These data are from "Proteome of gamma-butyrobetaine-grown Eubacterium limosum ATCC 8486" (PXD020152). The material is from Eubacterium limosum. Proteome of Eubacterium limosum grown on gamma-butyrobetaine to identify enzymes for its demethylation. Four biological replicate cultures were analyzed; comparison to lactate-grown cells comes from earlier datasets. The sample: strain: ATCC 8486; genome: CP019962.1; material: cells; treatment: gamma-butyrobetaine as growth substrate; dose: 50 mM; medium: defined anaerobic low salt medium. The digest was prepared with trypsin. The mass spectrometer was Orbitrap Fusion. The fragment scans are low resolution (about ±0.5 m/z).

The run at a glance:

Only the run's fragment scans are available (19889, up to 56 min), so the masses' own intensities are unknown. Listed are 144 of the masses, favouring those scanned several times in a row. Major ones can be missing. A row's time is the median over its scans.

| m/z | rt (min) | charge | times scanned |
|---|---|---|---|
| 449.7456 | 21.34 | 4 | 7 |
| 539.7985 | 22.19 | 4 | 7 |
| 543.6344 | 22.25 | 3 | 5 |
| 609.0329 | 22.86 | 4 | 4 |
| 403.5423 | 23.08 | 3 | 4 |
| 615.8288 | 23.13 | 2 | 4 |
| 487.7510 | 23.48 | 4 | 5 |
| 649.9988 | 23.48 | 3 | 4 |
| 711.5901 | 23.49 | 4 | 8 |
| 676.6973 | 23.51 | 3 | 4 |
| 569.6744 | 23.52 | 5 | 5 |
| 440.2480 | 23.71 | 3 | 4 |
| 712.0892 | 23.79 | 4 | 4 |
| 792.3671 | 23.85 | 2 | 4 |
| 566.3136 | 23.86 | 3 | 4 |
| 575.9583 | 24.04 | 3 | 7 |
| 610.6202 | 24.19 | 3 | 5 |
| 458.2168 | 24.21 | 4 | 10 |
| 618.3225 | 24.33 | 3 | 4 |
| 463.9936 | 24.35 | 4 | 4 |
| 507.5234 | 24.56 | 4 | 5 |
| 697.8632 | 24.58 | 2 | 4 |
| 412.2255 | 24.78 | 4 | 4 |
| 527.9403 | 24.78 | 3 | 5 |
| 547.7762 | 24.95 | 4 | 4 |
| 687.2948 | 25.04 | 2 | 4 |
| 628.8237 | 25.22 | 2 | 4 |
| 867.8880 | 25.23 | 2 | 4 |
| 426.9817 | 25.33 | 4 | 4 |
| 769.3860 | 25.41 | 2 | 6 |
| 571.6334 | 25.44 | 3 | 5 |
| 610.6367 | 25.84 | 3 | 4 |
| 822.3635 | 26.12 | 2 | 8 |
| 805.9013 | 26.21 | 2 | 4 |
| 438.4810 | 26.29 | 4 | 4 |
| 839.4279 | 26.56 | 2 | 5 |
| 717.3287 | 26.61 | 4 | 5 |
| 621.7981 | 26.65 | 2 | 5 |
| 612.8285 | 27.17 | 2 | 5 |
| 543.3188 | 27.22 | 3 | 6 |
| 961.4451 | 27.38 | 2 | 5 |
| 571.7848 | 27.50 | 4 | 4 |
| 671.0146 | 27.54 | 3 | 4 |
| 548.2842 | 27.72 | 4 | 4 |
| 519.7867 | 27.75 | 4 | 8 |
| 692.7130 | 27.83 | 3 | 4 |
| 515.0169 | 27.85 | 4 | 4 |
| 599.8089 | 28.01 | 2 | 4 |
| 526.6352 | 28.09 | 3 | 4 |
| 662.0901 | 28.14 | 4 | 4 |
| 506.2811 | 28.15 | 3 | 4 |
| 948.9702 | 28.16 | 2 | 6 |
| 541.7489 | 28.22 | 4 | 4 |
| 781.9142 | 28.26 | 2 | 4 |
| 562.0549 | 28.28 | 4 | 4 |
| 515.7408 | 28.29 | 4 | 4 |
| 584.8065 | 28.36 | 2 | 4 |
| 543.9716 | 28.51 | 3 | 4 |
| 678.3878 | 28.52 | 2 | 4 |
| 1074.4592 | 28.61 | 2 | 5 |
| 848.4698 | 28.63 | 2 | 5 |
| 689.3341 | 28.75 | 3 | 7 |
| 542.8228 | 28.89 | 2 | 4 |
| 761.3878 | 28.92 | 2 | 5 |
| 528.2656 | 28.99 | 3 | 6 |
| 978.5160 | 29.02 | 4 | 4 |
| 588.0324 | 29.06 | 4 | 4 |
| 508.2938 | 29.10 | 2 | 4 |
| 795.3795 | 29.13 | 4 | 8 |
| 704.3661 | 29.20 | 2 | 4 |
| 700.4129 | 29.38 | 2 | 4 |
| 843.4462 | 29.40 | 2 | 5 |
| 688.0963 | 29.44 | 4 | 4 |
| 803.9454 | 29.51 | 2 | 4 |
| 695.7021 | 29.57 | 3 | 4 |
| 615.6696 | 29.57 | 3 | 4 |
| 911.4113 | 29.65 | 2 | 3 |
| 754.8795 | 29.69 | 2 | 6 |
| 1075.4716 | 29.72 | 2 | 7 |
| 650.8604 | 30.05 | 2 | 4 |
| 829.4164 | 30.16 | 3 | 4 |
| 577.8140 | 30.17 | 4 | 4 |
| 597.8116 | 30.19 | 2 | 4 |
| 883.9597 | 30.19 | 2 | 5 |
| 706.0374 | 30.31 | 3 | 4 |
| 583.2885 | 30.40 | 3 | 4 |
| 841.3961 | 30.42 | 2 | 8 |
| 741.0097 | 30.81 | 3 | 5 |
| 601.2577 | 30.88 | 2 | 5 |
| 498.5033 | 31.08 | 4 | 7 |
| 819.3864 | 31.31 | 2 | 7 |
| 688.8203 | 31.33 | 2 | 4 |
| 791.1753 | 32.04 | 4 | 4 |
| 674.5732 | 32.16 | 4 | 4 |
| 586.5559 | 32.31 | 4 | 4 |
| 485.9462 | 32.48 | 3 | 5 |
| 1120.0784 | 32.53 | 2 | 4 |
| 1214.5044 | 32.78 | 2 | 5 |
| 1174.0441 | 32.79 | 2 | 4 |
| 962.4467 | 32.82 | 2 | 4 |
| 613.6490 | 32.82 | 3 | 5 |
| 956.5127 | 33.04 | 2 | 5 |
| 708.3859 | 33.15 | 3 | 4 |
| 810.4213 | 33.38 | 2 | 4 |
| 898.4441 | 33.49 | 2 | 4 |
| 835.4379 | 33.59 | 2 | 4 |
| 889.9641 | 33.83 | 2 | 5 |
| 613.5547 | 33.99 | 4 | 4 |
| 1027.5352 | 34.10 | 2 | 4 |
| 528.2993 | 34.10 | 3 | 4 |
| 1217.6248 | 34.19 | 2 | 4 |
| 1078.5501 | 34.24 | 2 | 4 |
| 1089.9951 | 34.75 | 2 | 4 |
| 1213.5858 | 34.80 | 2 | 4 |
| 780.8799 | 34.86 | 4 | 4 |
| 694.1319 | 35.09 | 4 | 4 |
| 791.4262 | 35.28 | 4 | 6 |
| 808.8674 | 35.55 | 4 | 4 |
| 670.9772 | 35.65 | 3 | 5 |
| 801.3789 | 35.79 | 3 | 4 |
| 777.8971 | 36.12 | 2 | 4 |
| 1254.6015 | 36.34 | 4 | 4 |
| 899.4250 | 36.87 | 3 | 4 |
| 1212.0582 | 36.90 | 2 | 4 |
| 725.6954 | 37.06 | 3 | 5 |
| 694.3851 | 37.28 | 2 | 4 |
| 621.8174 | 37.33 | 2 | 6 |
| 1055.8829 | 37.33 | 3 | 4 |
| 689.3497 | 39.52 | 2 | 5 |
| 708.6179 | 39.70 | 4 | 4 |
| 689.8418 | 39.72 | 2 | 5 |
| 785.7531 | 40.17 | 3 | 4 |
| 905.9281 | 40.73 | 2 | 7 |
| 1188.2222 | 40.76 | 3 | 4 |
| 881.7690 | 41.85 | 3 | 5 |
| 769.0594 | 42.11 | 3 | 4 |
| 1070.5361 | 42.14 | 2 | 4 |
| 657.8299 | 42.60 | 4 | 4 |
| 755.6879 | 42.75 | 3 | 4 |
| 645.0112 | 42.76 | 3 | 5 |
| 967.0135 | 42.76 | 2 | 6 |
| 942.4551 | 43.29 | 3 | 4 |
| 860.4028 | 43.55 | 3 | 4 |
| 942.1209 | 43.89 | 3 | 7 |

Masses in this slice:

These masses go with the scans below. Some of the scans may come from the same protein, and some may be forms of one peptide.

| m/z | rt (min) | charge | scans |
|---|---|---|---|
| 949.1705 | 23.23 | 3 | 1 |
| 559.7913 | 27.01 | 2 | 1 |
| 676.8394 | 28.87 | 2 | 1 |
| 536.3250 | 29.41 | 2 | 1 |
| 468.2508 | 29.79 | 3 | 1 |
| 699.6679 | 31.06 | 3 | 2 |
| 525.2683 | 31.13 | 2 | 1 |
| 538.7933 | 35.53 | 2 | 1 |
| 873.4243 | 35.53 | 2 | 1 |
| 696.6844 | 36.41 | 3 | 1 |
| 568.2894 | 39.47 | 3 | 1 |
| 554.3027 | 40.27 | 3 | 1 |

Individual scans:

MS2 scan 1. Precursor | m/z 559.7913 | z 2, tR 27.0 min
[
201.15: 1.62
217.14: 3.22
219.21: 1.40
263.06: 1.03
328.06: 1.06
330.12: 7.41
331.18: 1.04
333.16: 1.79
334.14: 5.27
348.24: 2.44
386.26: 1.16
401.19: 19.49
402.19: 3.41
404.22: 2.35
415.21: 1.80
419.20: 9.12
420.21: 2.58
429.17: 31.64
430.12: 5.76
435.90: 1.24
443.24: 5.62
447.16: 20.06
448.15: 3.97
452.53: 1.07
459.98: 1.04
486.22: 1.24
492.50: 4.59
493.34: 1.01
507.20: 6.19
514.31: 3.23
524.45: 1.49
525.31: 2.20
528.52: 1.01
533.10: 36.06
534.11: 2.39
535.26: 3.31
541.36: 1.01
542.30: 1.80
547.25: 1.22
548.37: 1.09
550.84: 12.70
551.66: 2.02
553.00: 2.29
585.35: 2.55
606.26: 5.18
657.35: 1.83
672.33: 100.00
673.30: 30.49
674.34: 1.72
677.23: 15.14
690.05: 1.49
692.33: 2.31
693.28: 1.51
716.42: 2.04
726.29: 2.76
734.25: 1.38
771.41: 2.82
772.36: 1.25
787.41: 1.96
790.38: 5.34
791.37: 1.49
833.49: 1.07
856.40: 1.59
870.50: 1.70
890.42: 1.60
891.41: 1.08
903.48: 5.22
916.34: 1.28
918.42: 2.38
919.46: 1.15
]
Call: EAFVPIEEGK
Confidence: very high, 99%
From: Cysteine--tRNA ligase (cysS, A0AAC9QVI0)
Identified fragments: y6 (672.33), y7 (771.41), y8 (918.42), b3 (348.24), b4 (447.16), b3-H2O (330.12), b4-H2O (429.17), a4 (419.20), prec-H2O(2+) (550.84), b4-H2O 13C (430.12), b4 13C (448.15), y6 13C (673.30), y7 13C (772.36), y8 13C (919.46)

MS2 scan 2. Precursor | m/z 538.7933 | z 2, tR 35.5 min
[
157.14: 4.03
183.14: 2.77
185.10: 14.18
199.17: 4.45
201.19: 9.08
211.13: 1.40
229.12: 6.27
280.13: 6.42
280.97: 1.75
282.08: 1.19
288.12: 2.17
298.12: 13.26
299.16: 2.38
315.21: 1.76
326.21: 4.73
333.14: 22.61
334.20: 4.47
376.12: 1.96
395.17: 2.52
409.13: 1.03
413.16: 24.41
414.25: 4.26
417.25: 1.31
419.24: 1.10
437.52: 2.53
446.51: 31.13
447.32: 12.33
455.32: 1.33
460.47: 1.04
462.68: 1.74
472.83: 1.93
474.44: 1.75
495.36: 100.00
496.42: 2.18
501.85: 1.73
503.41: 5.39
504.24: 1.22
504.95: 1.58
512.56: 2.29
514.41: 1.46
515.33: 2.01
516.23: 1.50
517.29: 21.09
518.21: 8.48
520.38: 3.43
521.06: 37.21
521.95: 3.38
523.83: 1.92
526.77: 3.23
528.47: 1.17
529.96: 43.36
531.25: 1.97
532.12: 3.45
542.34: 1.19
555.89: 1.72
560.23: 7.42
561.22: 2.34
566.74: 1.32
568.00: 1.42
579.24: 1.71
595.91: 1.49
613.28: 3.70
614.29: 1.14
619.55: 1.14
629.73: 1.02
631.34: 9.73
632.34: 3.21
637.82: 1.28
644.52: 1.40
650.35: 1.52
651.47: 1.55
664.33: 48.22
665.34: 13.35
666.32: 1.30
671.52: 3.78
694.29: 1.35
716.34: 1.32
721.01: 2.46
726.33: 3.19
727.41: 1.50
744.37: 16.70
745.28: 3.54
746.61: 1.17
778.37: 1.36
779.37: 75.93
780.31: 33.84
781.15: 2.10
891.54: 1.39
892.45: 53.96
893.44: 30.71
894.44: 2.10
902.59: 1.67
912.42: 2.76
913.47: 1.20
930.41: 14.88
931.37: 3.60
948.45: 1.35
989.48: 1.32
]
Call: SPLDFALWK
Confidence: very high, 99%
From: Cysteine--tRNA ligase (cysS, A0AAC9QVI0)
Identified fragments: y2 (333.14), y4 (517.29), y5 (664.33), y6 (779.37), y7 (892.45), y8(2+) (495.36), b2 (185.10), b3 (298.12), b4 (413.16), b5 (560.23), b6 (631.34), b7 (744.37), b8 (930.41), b3-H2O (280.13), b4-H2O (395.17), b6-H2O (613.28), b7-H2O (726.33), b8-H2O (912.42), a2 (157.14), prec-H2O(2+) (529.96), b4 13C (414.25), y4 13C (518.21), b5 13C (561.22), b6-H2O 13C (614.29), b6 13C (632.34), y5 13C (665.34), b7-H2O 13C (727.41), b7 13C (745.28), y6 13C (780.31), y7 13C (893.44), b8-H2O 13C (913.47), b8 13C (931.37)

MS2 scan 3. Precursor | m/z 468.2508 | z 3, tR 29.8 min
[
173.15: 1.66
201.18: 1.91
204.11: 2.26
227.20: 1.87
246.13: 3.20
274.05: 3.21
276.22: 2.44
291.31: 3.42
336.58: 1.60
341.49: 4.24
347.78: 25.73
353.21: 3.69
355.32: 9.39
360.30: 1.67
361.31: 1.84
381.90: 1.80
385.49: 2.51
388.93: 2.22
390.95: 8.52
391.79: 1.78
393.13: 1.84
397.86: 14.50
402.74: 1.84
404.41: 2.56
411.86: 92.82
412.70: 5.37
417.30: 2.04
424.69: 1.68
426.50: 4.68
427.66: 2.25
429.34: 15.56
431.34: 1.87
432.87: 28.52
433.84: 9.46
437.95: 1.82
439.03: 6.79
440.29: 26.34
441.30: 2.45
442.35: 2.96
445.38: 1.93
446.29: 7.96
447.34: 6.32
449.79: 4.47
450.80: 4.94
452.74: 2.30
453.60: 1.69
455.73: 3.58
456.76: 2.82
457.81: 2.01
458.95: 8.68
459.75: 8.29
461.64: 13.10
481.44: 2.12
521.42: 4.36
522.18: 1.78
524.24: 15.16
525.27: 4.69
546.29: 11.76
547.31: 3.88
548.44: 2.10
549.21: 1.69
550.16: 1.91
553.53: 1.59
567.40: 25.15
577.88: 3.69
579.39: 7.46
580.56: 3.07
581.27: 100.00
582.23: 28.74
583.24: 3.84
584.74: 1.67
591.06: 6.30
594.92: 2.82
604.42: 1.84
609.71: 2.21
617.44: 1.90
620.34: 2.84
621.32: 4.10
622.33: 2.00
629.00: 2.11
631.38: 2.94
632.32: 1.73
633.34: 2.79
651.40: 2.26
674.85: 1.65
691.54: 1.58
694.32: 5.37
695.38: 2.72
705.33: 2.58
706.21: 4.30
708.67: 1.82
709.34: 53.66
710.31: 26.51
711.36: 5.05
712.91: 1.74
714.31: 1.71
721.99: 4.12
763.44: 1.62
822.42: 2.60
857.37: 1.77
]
Call: RFLEYIGYDVK
Confidence: very high, 99%
From: Cysteine--tRNA ligase (cysS, A0AAC9QVI0)
Identified fragments: y2 (246.13), y4 (524.24), y5 (581.27), y6 (694.32), y6(2+) (347.78), y7(2+) (429.34), b3 (417.30), b4 (546.29), b5 (709.34), b5(2+) (355.32), b6 (822.42), b6(2+) (411.86), b7(2+) (440.29), y4 13C (525.27), b4 13C (547.31), y5 13C (582.23), y6 13C (695.38), b5 13C (710.31)

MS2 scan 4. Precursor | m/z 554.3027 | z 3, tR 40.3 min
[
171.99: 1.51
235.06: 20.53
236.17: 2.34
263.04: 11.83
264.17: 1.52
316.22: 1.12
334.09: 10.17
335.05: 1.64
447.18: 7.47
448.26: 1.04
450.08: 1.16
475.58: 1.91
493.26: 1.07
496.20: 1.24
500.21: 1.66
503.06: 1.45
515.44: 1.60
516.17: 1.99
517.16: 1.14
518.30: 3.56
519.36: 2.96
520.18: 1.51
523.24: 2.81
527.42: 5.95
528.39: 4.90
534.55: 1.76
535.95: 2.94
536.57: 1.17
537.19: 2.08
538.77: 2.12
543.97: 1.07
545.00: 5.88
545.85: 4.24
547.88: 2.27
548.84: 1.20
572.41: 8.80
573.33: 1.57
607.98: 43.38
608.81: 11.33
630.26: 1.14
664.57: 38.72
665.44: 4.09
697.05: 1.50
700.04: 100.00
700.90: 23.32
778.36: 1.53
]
Call: DFALADEIRDALLAK
Confidence: very high, 99%
From: Cysteine--tRNA ligase (cysS, A0AAC9QVI0)
Identified fragments: y10(2+) (572.41), y11(2+) (607.98), y12(2+) (664.57), y13(2+) (700.04), b2 (263.04), b3 (334.09), b4 (447.18), b5 (518.30), a2 (235.06), b4 13C (448.26)

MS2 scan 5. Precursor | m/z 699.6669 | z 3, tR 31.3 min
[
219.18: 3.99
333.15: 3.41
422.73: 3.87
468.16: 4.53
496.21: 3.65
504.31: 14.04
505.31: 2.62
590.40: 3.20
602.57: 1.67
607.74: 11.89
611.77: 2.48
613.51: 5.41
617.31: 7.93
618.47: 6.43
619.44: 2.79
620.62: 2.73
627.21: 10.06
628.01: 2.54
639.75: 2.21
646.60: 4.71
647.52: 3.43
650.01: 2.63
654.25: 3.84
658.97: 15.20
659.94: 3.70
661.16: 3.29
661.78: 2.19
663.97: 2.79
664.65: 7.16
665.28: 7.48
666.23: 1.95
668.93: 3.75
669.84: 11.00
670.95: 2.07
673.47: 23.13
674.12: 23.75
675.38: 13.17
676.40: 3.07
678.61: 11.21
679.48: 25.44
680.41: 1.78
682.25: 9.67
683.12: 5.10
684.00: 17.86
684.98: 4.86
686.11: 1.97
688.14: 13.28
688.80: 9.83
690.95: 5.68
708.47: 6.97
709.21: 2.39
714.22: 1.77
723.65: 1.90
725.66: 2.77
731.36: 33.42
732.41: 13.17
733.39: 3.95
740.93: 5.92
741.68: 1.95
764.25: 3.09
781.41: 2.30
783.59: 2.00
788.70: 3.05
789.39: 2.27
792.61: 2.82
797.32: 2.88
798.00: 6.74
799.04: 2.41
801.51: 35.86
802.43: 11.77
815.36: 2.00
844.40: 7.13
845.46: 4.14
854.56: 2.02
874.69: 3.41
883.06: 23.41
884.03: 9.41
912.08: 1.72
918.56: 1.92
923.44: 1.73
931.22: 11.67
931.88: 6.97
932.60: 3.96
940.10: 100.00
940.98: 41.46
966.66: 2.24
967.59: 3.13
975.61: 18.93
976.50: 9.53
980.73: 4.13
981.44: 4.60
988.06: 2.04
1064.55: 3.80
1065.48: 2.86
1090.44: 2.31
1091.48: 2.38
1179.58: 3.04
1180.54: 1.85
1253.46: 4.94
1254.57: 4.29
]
Call: FANYWVHN[Deamidated]GYININNEK
Confidence: high, 95%
From: Cysteine--tRNA ligase (cysS, A0AAC9QVI0)
Identified fragments: y5 (617.31), y6 (731.36), y7 (844.40), y9 (1064.55), y10 (1179.58), y10(2+) (590.40), y11(2+) (658.97), y12(2+) (708.47), y13(2+) (801.51), y14(2+) (883.06), y15(2+) (940.10), y16(2+) (975.61), b2 (219.18), b3 (333.15), b4 (496.21), b5 (682.25), b6 (781.41), b9 (1090.44), b10 (1253.46), b11(2+) (684.00), b12(2+) (740.93), b14(2+) (854.56), b5-NH3 (665.28), y4 or y8(2+) (504.31), b10(2+) or y15(3+) (627.21), b5-NH3 13C (666.23), b5 13C (683.12), y6 13C (732.41), y7 13C (845.46), y9 13C (1065.48), y10 13C (1180.54), b10 13C (1254.57)

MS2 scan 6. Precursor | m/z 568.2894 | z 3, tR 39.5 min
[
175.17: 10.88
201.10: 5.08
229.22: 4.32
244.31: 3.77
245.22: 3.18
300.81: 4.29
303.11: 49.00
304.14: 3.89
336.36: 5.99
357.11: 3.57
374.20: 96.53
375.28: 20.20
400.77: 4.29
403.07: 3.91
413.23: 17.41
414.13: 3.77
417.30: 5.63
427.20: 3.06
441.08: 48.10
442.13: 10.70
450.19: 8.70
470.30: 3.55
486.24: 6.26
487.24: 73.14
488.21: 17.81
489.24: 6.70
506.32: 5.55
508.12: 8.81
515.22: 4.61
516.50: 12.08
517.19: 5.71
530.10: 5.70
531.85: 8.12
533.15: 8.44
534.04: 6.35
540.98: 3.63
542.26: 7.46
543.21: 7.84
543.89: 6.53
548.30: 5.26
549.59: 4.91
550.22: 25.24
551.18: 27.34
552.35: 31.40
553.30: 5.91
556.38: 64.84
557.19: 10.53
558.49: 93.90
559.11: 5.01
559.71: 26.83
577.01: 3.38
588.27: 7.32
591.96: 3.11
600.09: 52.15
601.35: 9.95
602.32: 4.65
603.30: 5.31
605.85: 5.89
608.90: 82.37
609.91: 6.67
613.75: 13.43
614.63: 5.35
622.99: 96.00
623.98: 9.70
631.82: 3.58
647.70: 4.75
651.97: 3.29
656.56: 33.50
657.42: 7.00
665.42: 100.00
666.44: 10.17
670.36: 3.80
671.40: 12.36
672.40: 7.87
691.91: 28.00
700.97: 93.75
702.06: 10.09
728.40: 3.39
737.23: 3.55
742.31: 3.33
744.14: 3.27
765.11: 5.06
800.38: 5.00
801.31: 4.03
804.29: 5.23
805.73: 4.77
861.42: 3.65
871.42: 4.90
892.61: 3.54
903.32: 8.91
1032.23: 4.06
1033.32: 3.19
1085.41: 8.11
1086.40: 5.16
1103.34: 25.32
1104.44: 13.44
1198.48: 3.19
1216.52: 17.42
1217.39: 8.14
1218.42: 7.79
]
Call: ETDLESEVEALIAQR
Confidence: very high, 99%
From: Cysteine--tRNA ligase (cysS, A0AAC9QVI0)
Identified fragments: y1 (175.17), y2 (303.11), y3 (374.20), y4 (487.24), y6 (671.40), y7 (800.38), y7(2+) (400.77), y8(2+) (450.19), y10(2+) (558.49), y11(2+) (622.99), b5 (588.27), b7 (804.29), b8 (903.32), b9(2+) (516.50), b10 (1103.34), b10(2+) (552.35), b11 (1216.52), b11(2+) (608.90), b12(2+) (665.42), b13(2+) (700.97), y3-NH3 (357.11), y11-H2O(2+) (613.75), b10-H2O (1085.41), b11-H2O (1198.48), b12-H2O(2+) (656.56), b13-H2O(2+) (691.91), b4-H2O or y8-H2O(2+) (441.08), b9-H2O(2+) or b9-NH3(2+) (508.12), y3 13C (375.28), y4 13C (488.21), b10-H2O 13C (1086.40), b10 13C (1104.44), b11 13C (1217.39)

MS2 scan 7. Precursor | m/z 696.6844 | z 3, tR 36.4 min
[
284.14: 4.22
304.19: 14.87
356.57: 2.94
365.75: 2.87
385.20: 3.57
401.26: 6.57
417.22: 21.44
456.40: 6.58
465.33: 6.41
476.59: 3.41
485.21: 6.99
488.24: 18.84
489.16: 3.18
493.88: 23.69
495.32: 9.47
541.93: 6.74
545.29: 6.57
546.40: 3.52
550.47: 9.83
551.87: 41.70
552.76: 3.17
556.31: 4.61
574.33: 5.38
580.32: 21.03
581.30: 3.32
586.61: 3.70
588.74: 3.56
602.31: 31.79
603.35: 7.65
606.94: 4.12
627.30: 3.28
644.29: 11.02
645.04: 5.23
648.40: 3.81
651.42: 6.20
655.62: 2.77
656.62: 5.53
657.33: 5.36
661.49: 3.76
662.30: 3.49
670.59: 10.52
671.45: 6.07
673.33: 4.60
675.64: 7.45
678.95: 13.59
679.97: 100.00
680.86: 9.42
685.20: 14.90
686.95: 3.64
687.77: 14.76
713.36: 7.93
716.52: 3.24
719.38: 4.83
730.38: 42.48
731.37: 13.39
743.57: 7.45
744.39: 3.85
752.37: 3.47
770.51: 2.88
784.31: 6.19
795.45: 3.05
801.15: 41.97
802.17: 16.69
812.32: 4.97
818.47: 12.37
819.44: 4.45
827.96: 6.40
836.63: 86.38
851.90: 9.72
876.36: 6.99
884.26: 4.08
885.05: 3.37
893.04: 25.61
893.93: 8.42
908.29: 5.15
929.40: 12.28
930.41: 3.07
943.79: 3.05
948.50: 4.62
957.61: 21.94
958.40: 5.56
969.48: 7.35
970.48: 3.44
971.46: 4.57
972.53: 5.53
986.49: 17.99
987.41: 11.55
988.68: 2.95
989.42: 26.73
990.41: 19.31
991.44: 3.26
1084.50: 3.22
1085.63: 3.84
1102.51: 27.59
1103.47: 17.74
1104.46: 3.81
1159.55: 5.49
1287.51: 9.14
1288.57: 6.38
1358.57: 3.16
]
Call: SPVNFSDELLGQAQNALER
Confidence: very high, 99%
From: Cysteine--tRNA ligase (cysS, A0AAC9QVI0)
Identified fragments: y2 (304.19), y3 (417.22), y4 (488.24), y5 (602.31), y6 (730.38), y8 (929.40), y9 (986.49), y9(2+) (493.88), y10(2+) (550.47), y11(2+) (606.94), b3 (284.14), b5 (545.29), b8 (876.36), b9 (989.42), b9(2+) (495.32), b10 (1102.51), b10(2+) (551.87), b11 (1159.55), b11(2+) (580.32), b12 (1287.51), b12(2+) (644.29), b13 (1358.57), b13(2+) (679.97), b15(2+) (801.15), b16(2+) (836.63), b17(2+) (893.04), b18(2+) (957.61), y6-NH3 (713.36), b9-H2O (971.46), b10-H2O (1084.50), y4 13C (489.16), y5 13C (603.35), y6 13C (731.37), y8 13C (930.41), y9 13C (987.41), b9 13C (990.41), b10 13C (1103.47), b12 13C (1288.57)

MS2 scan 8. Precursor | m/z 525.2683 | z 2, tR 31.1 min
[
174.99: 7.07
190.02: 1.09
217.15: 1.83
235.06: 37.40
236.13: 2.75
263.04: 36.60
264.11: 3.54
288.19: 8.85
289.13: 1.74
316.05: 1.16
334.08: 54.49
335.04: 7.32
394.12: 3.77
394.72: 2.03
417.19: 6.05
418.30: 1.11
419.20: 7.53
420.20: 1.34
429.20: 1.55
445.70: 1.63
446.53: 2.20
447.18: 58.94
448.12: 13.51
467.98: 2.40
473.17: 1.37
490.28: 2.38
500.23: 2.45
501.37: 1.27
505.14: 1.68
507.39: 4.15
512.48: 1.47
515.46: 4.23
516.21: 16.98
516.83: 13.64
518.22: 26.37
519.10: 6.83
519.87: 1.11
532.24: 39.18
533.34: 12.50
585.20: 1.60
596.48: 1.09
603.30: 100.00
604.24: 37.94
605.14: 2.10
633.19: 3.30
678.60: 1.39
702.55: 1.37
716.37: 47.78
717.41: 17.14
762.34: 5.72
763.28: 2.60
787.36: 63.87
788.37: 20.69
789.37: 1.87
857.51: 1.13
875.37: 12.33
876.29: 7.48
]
Against scan 4, the neutral mass is about 611.36 Da lighter. Recurring here: that scan's b2, b3, b4 and b5. Shifted by that mass, divided by the ion's charge: that scan's y13(2+) to 394.12 (y7(2+) here).
Call: DFALADEIR
Confidence: very high, 99%
From: Cysteine--tRNA ligase (cysS, A0AAC9QVI0)
Identified fragments: y1 (174.99), y2 (288.19), y3 (417.19), y4 (532.24), y5 (603.30), y6 (716.37), y7 (787.36), y7(2+) (394.12), b2 (263.04), b3 (334.08), b4 (447.18), b5 (518.22), b6 (633.19), b7 (762.34), b8 (875.37), b5-H2O (500.23), a2 (235.06), a4 (419.20), a5 (490.28), prec-H2O(2+) (516.21), y3 13C (418.30), b4 13C (448.12), b5 13C (519.10), y4 13C (533.34), y5 13C (604.24), y6 13C (717.41), b7 13C (763.28), y7 13C (788.37), b8 13C (876.29)

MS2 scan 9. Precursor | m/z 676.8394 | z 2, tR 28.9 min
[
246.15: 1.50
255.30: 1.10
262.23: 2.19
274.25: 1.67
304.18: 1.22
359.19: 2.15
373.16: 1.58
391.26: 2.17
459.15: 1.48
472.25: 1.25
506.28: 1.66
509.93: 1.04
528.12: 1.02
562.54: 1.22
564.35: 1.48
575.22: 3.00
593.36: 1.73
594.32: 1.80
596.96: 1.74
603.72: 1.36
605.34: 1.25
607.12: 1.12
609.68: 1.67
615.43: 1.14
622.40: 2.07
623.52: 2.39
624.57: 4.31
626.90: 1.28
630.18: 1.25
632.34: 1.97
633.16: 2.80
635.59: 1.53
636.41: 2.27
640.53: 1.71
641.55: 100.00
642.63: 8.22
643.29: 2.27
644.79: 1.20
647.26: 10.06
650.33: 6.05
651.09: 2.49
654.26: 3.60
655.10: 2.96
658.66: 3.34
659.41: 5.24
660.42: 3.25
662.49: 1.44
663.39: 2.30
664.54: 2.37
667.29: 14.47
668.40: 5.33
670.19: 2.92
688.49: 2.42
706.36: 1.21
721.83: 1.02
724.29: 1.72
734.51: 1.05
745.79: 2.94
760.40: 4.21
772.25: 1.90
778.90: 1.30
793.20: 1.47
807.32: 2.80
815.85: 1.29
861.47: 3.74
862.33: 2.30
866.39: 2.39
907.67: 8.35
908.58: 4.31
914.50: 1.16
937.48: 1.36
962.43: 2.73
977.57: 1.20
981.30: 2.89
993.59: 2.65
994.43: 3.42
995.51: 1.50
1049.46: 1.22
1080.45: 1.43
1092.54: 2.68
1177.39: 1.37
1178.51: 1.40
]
Call: FGGETTITELER
Confidence: high, 90%
From: Glycerol dehydrogenase (dhaD_2, A0A6N3GCF8)
Identified fragments: y5 (647.26), y6 (760.40), y7 (861.47), y8 (962.43), b8 (807.32), b6-H2O (575.22), y7 13C (862.33)

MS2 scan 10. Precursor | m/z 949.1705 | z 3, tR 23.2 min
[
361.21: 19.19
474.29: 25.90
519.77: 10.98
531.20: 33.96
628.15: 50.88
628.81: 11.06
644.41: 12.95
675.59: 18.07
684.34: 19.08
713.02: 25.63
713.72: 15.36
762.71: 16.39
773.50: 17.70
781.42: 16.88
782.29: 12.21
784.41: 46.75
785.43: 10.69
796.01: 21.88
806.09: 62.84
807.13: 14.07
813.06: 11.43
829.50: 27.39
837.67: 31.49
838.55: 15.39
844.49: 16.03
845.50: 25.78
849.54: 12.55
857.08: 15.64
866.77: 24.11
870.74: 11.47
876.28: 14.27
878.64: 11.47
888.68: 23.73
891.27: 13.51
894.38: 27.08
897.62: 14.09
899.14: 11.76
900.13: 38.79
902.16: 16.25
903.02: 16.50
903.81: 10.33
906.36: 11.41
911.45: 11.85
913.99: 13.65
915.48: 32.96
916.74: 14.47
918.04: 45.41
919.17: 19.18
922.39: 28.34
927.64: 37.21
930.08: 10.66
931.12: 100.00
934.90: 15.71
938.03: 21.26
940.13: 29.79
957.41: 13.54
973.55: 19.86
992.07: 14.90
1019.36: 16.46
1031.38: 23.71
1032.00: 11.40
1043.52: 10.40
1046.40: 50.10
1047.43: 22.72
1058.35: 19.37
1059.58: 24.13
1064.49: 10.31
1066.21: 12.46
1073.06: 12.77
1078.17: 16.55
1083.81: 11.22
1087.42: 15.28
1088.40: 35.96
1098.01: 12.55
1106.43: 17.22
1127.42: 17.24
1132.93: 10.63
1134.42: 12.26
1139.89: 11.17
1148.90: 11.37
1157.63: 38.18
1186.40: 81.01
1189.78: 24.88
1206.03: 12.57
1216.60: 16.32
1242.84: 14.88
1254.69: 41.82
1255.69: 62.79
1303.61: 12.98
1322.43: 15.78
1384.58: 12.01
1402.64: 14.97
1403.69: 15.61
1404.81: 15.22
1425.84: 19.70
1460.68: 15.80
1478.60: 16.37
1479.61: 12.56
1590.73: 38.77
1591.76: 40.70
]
Call: AEIEEVLDFSTSVGLPVTLAEIGLDAR selected as M+1
Confidence: very high, 99%
From: Glycerol dehydrogenase (dhaD_2, A0A6N3GCF8)
Identified fragments: y3 (361.21), y4 (474.29), y5 (531.20), y6 (644.41), y7 (773.50), y9 (957.41), y11 (1157.63), y12 (1254.69), y13(2+) (684.34), y14(2+) (713.02), y15(2+) (762.71), y16(2+) (806.09), y18(2+) (900.13), y19(2+) (973.55), b7 (784.41), b9 (1046.40), b15 (1590.73), b15(2+) (796.01), b23(2+) (1186.40), b24(2+) (1242.84), b11-H2O (1216.60), b12-H2O (1303.61), b13-H2O (1402.64), y8 or b16(2+) (844.49), b7 13C (785.43), b9 13C (1047.43), b13-H2O 13C (1403.69), b15 13C (1591.76)

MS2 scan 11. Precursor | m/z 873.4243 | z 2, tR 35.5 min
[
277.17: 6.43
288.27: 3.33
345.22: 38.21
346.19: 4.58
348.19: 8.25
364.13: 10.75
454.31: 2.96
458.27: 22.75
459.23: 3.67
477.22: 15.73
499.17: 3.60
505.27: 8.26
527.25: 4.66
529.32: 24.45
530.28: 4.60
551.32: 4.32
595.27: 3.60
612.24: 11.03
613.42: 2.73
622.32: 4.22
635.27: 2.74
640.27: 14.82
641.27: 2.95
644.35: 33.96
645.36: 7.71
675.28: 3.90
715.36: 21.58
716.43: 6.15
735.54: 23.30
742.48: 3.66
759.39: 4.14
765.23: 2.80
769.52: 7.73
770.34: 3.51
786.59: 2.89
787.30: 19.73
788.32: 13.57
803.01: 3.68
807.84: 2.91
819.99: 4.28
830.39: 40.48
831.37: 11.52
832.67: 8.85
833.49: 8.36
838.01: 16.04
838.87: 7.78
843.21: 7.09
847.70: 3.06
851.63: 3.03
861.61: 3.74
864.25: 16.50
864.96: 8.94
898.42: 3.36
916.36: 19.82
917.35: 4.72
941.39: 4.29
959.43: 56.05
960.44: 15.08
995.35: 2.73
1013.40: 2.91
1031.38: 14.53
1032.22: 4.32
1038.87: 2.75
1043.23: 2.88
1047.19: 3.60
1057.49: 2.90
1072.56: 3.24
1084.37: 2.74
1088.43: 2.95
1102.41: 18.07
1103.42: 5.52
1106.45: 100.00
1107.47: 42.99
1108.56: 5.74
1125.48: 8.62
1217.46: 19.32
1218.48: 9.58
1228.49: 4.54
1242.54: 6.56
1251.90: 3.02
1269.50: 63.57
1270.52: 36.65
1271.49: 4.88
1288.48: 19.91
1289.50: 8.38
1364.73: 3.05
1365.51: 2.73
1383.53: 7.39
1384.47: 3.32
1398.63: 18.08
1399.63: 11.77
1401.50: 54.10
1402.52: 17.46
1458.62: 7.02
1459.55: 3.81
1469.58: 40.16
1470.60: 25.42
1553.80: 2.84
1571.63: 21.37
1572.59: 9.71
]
Call: YIAEYFEDADALGIR
Confidence: very high, 99%
From: Cysteine--tRNA ligase (cysS, A0AAC9QVI0)
Identified fragments: y2 (288.27), y3 (345.22), y4 (458.27), y5 (529.32), y6 (644.35), y7 (715.36), y8 (830.39), y9 (959.43), y10 (1106.45), y11 (1269.50), y11(2+) (635.27), y12 (1398.63), y13 (1469.58), y13(2+) (735.54), b2 (277.17), b3 (348.19), b4 (477.22), b5 (640.27), b6 (787.30), b7 (916.36), b8 (1031.38), b9 (1102.41), b10 (1217.46), b11 (1288.48), b12 (1401.50), b13 (1458.62), b14 (1571.63), y9-H2O (941.39), y10-H2O (1088.43), b5-H2O (622.32), b7-H2O (898.42), b8-H2O (1013.40), b9-H2O (1084.37), b12-H2O (1383.53), b14-H2O (1553.80), a5 (612.24), a6 (759.39), prec-H2O(2+) (864.25), y5 13C (530.28), b5 13C (641.27), y6 13C (645.36), y7 13C (716.43), y8 13C (831.37), b7 13C (917.35), y9 13C (960.44), b8 13C (1032.22), b9 13C (1103.42), y10 13C (1107.47), b10 13C (1218.48), y11 13C (1270.52), b11 13C (1289.50), b12-H2O 13C (1384.47), y12 13C (1399.63), b12 13C (1402.52), b13 13C (1459.55), y13 13C (1470.60), b14 13C (1572.59)

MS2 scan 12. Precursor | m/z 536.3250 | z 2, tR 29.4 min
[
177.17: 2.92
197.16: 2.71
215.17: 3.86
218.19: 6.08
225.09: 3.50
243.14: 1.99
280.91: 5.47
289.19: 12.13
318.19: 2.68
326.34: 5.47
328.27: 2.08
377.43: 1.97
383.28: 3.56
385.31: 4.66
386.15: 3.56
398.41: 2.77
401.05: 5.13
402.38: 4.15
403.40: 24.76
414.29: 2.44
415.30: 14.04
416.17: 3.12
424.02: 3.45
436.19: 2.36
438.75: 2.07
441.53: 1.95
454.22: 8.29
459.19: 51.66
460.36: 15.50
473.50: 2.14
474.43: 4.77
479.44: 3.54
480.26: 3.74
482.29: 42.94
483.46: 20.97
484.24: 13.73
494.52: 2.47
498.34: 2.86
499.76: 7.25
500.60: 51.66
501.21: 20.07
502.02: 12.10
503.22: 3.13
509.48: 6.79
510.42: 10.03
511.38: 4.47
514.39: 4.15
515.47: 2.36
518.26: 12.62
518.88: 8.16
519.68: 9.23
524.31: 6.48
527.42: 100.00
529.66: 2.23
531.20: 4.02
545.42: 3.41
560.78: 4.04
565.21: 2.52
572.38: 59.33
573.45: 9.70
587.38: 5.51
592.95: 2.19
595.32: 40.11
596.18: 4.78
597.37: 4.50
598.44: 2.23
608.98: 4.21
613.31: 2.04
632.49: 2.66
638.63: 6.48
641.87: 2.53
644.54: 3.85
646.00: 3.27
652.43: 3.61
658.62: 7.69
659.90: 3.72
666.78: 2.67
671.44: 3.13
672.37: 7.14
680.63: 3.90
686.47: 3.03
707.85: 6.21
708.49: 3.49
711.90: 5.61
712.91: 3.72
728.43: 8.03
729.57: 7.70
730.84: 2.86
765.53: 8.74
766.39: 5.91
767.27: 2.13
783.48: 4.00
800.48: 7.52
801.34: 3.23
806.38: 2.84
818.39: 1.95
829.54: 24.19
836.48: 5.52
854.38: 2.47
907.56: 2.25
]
Call: ELTGVIGLAAK
Confidence: very high, 99%
From: Cysteine--tRNA ligase (cysS, A0AAC9QVI0)
Identified fragments: y2 (218.19), y3 (289.19), y5 (459.19), y6 (572.38), y7 (671.44), y8 (728.43), y9 (829.54), y9(2+) (415.30), b2 (243.14), b6 (613.31), b8 (783.48), b2-H2O (225.09), b4-H2O (383.28), b5-H2O (482.29), b6-H2O (595.32), b7-H2O (652.43), b8-H2O (765.53), b9-H2O (836.48), b10-H2O (907.56), a2 (215.17), prec-H2O(2+) (527.42), y5 13C (460.36), y6 13C (573.45), b6-H2O 13C (596.18)

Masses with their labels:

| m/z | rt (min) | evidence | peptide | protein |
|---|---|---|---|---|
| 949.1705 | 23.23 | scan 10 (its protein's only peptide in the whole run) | AEIEEVLDFSTSVGLPVTLAEIGLDAR selected as M+1 | Glycerol dehydrogenase (A0A6N3GCF8) (rests on one peptide) |
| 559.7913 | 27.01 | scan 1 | EAFVPIEEGK | cysS |
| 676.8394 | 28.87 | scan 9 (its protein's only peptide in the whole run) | FGGETTITELER | Glycerol dehydrogenase (A0A6N3GCF8) (rests on one peptide) |
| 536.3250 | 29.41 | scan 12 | ELTGVIGLAAK | cysS |
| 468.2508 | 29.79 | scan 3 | RFLEYIGYDVK | cysS |
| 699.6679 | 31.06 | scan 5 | FANYWVHN[Deamidated]GYININNEK | cysS |
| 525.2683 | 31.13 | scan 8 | DFALADEIR | cysS |
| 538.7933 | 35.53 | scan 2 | SPLDFALWK | cysS |
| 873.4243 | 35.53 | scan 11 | YIAEYFEDADALGIR | cysS |
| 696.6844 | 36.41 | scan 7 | SPVNFSDELLGQAQNALER | cysS |
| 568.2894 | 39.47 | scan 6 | ETDLESEVEALIAQR | cysS |
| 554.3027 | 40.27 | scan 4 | DFALADEIRDALLAK | cysS |

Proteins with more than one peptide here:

- Scans 1, 2, 3, 4, 5, 6, 7, 8, 11 and 12: 10 peptides of Cysteine--tRNA ligase (cysS, A0AAC9QVI0). These scans cover residues 12-21, 51-61, 91-105, 175-183, 248-264, 298-316, 400-410, 413-427 and 435-449 of its 465 residues.
- Scans 9 and 10: 2 peptides of Glycerol dehydrogenase (dhaD_2, A0A6N3GCF8). These scans cover residues 68-79 and 297-323 of its 376 residues.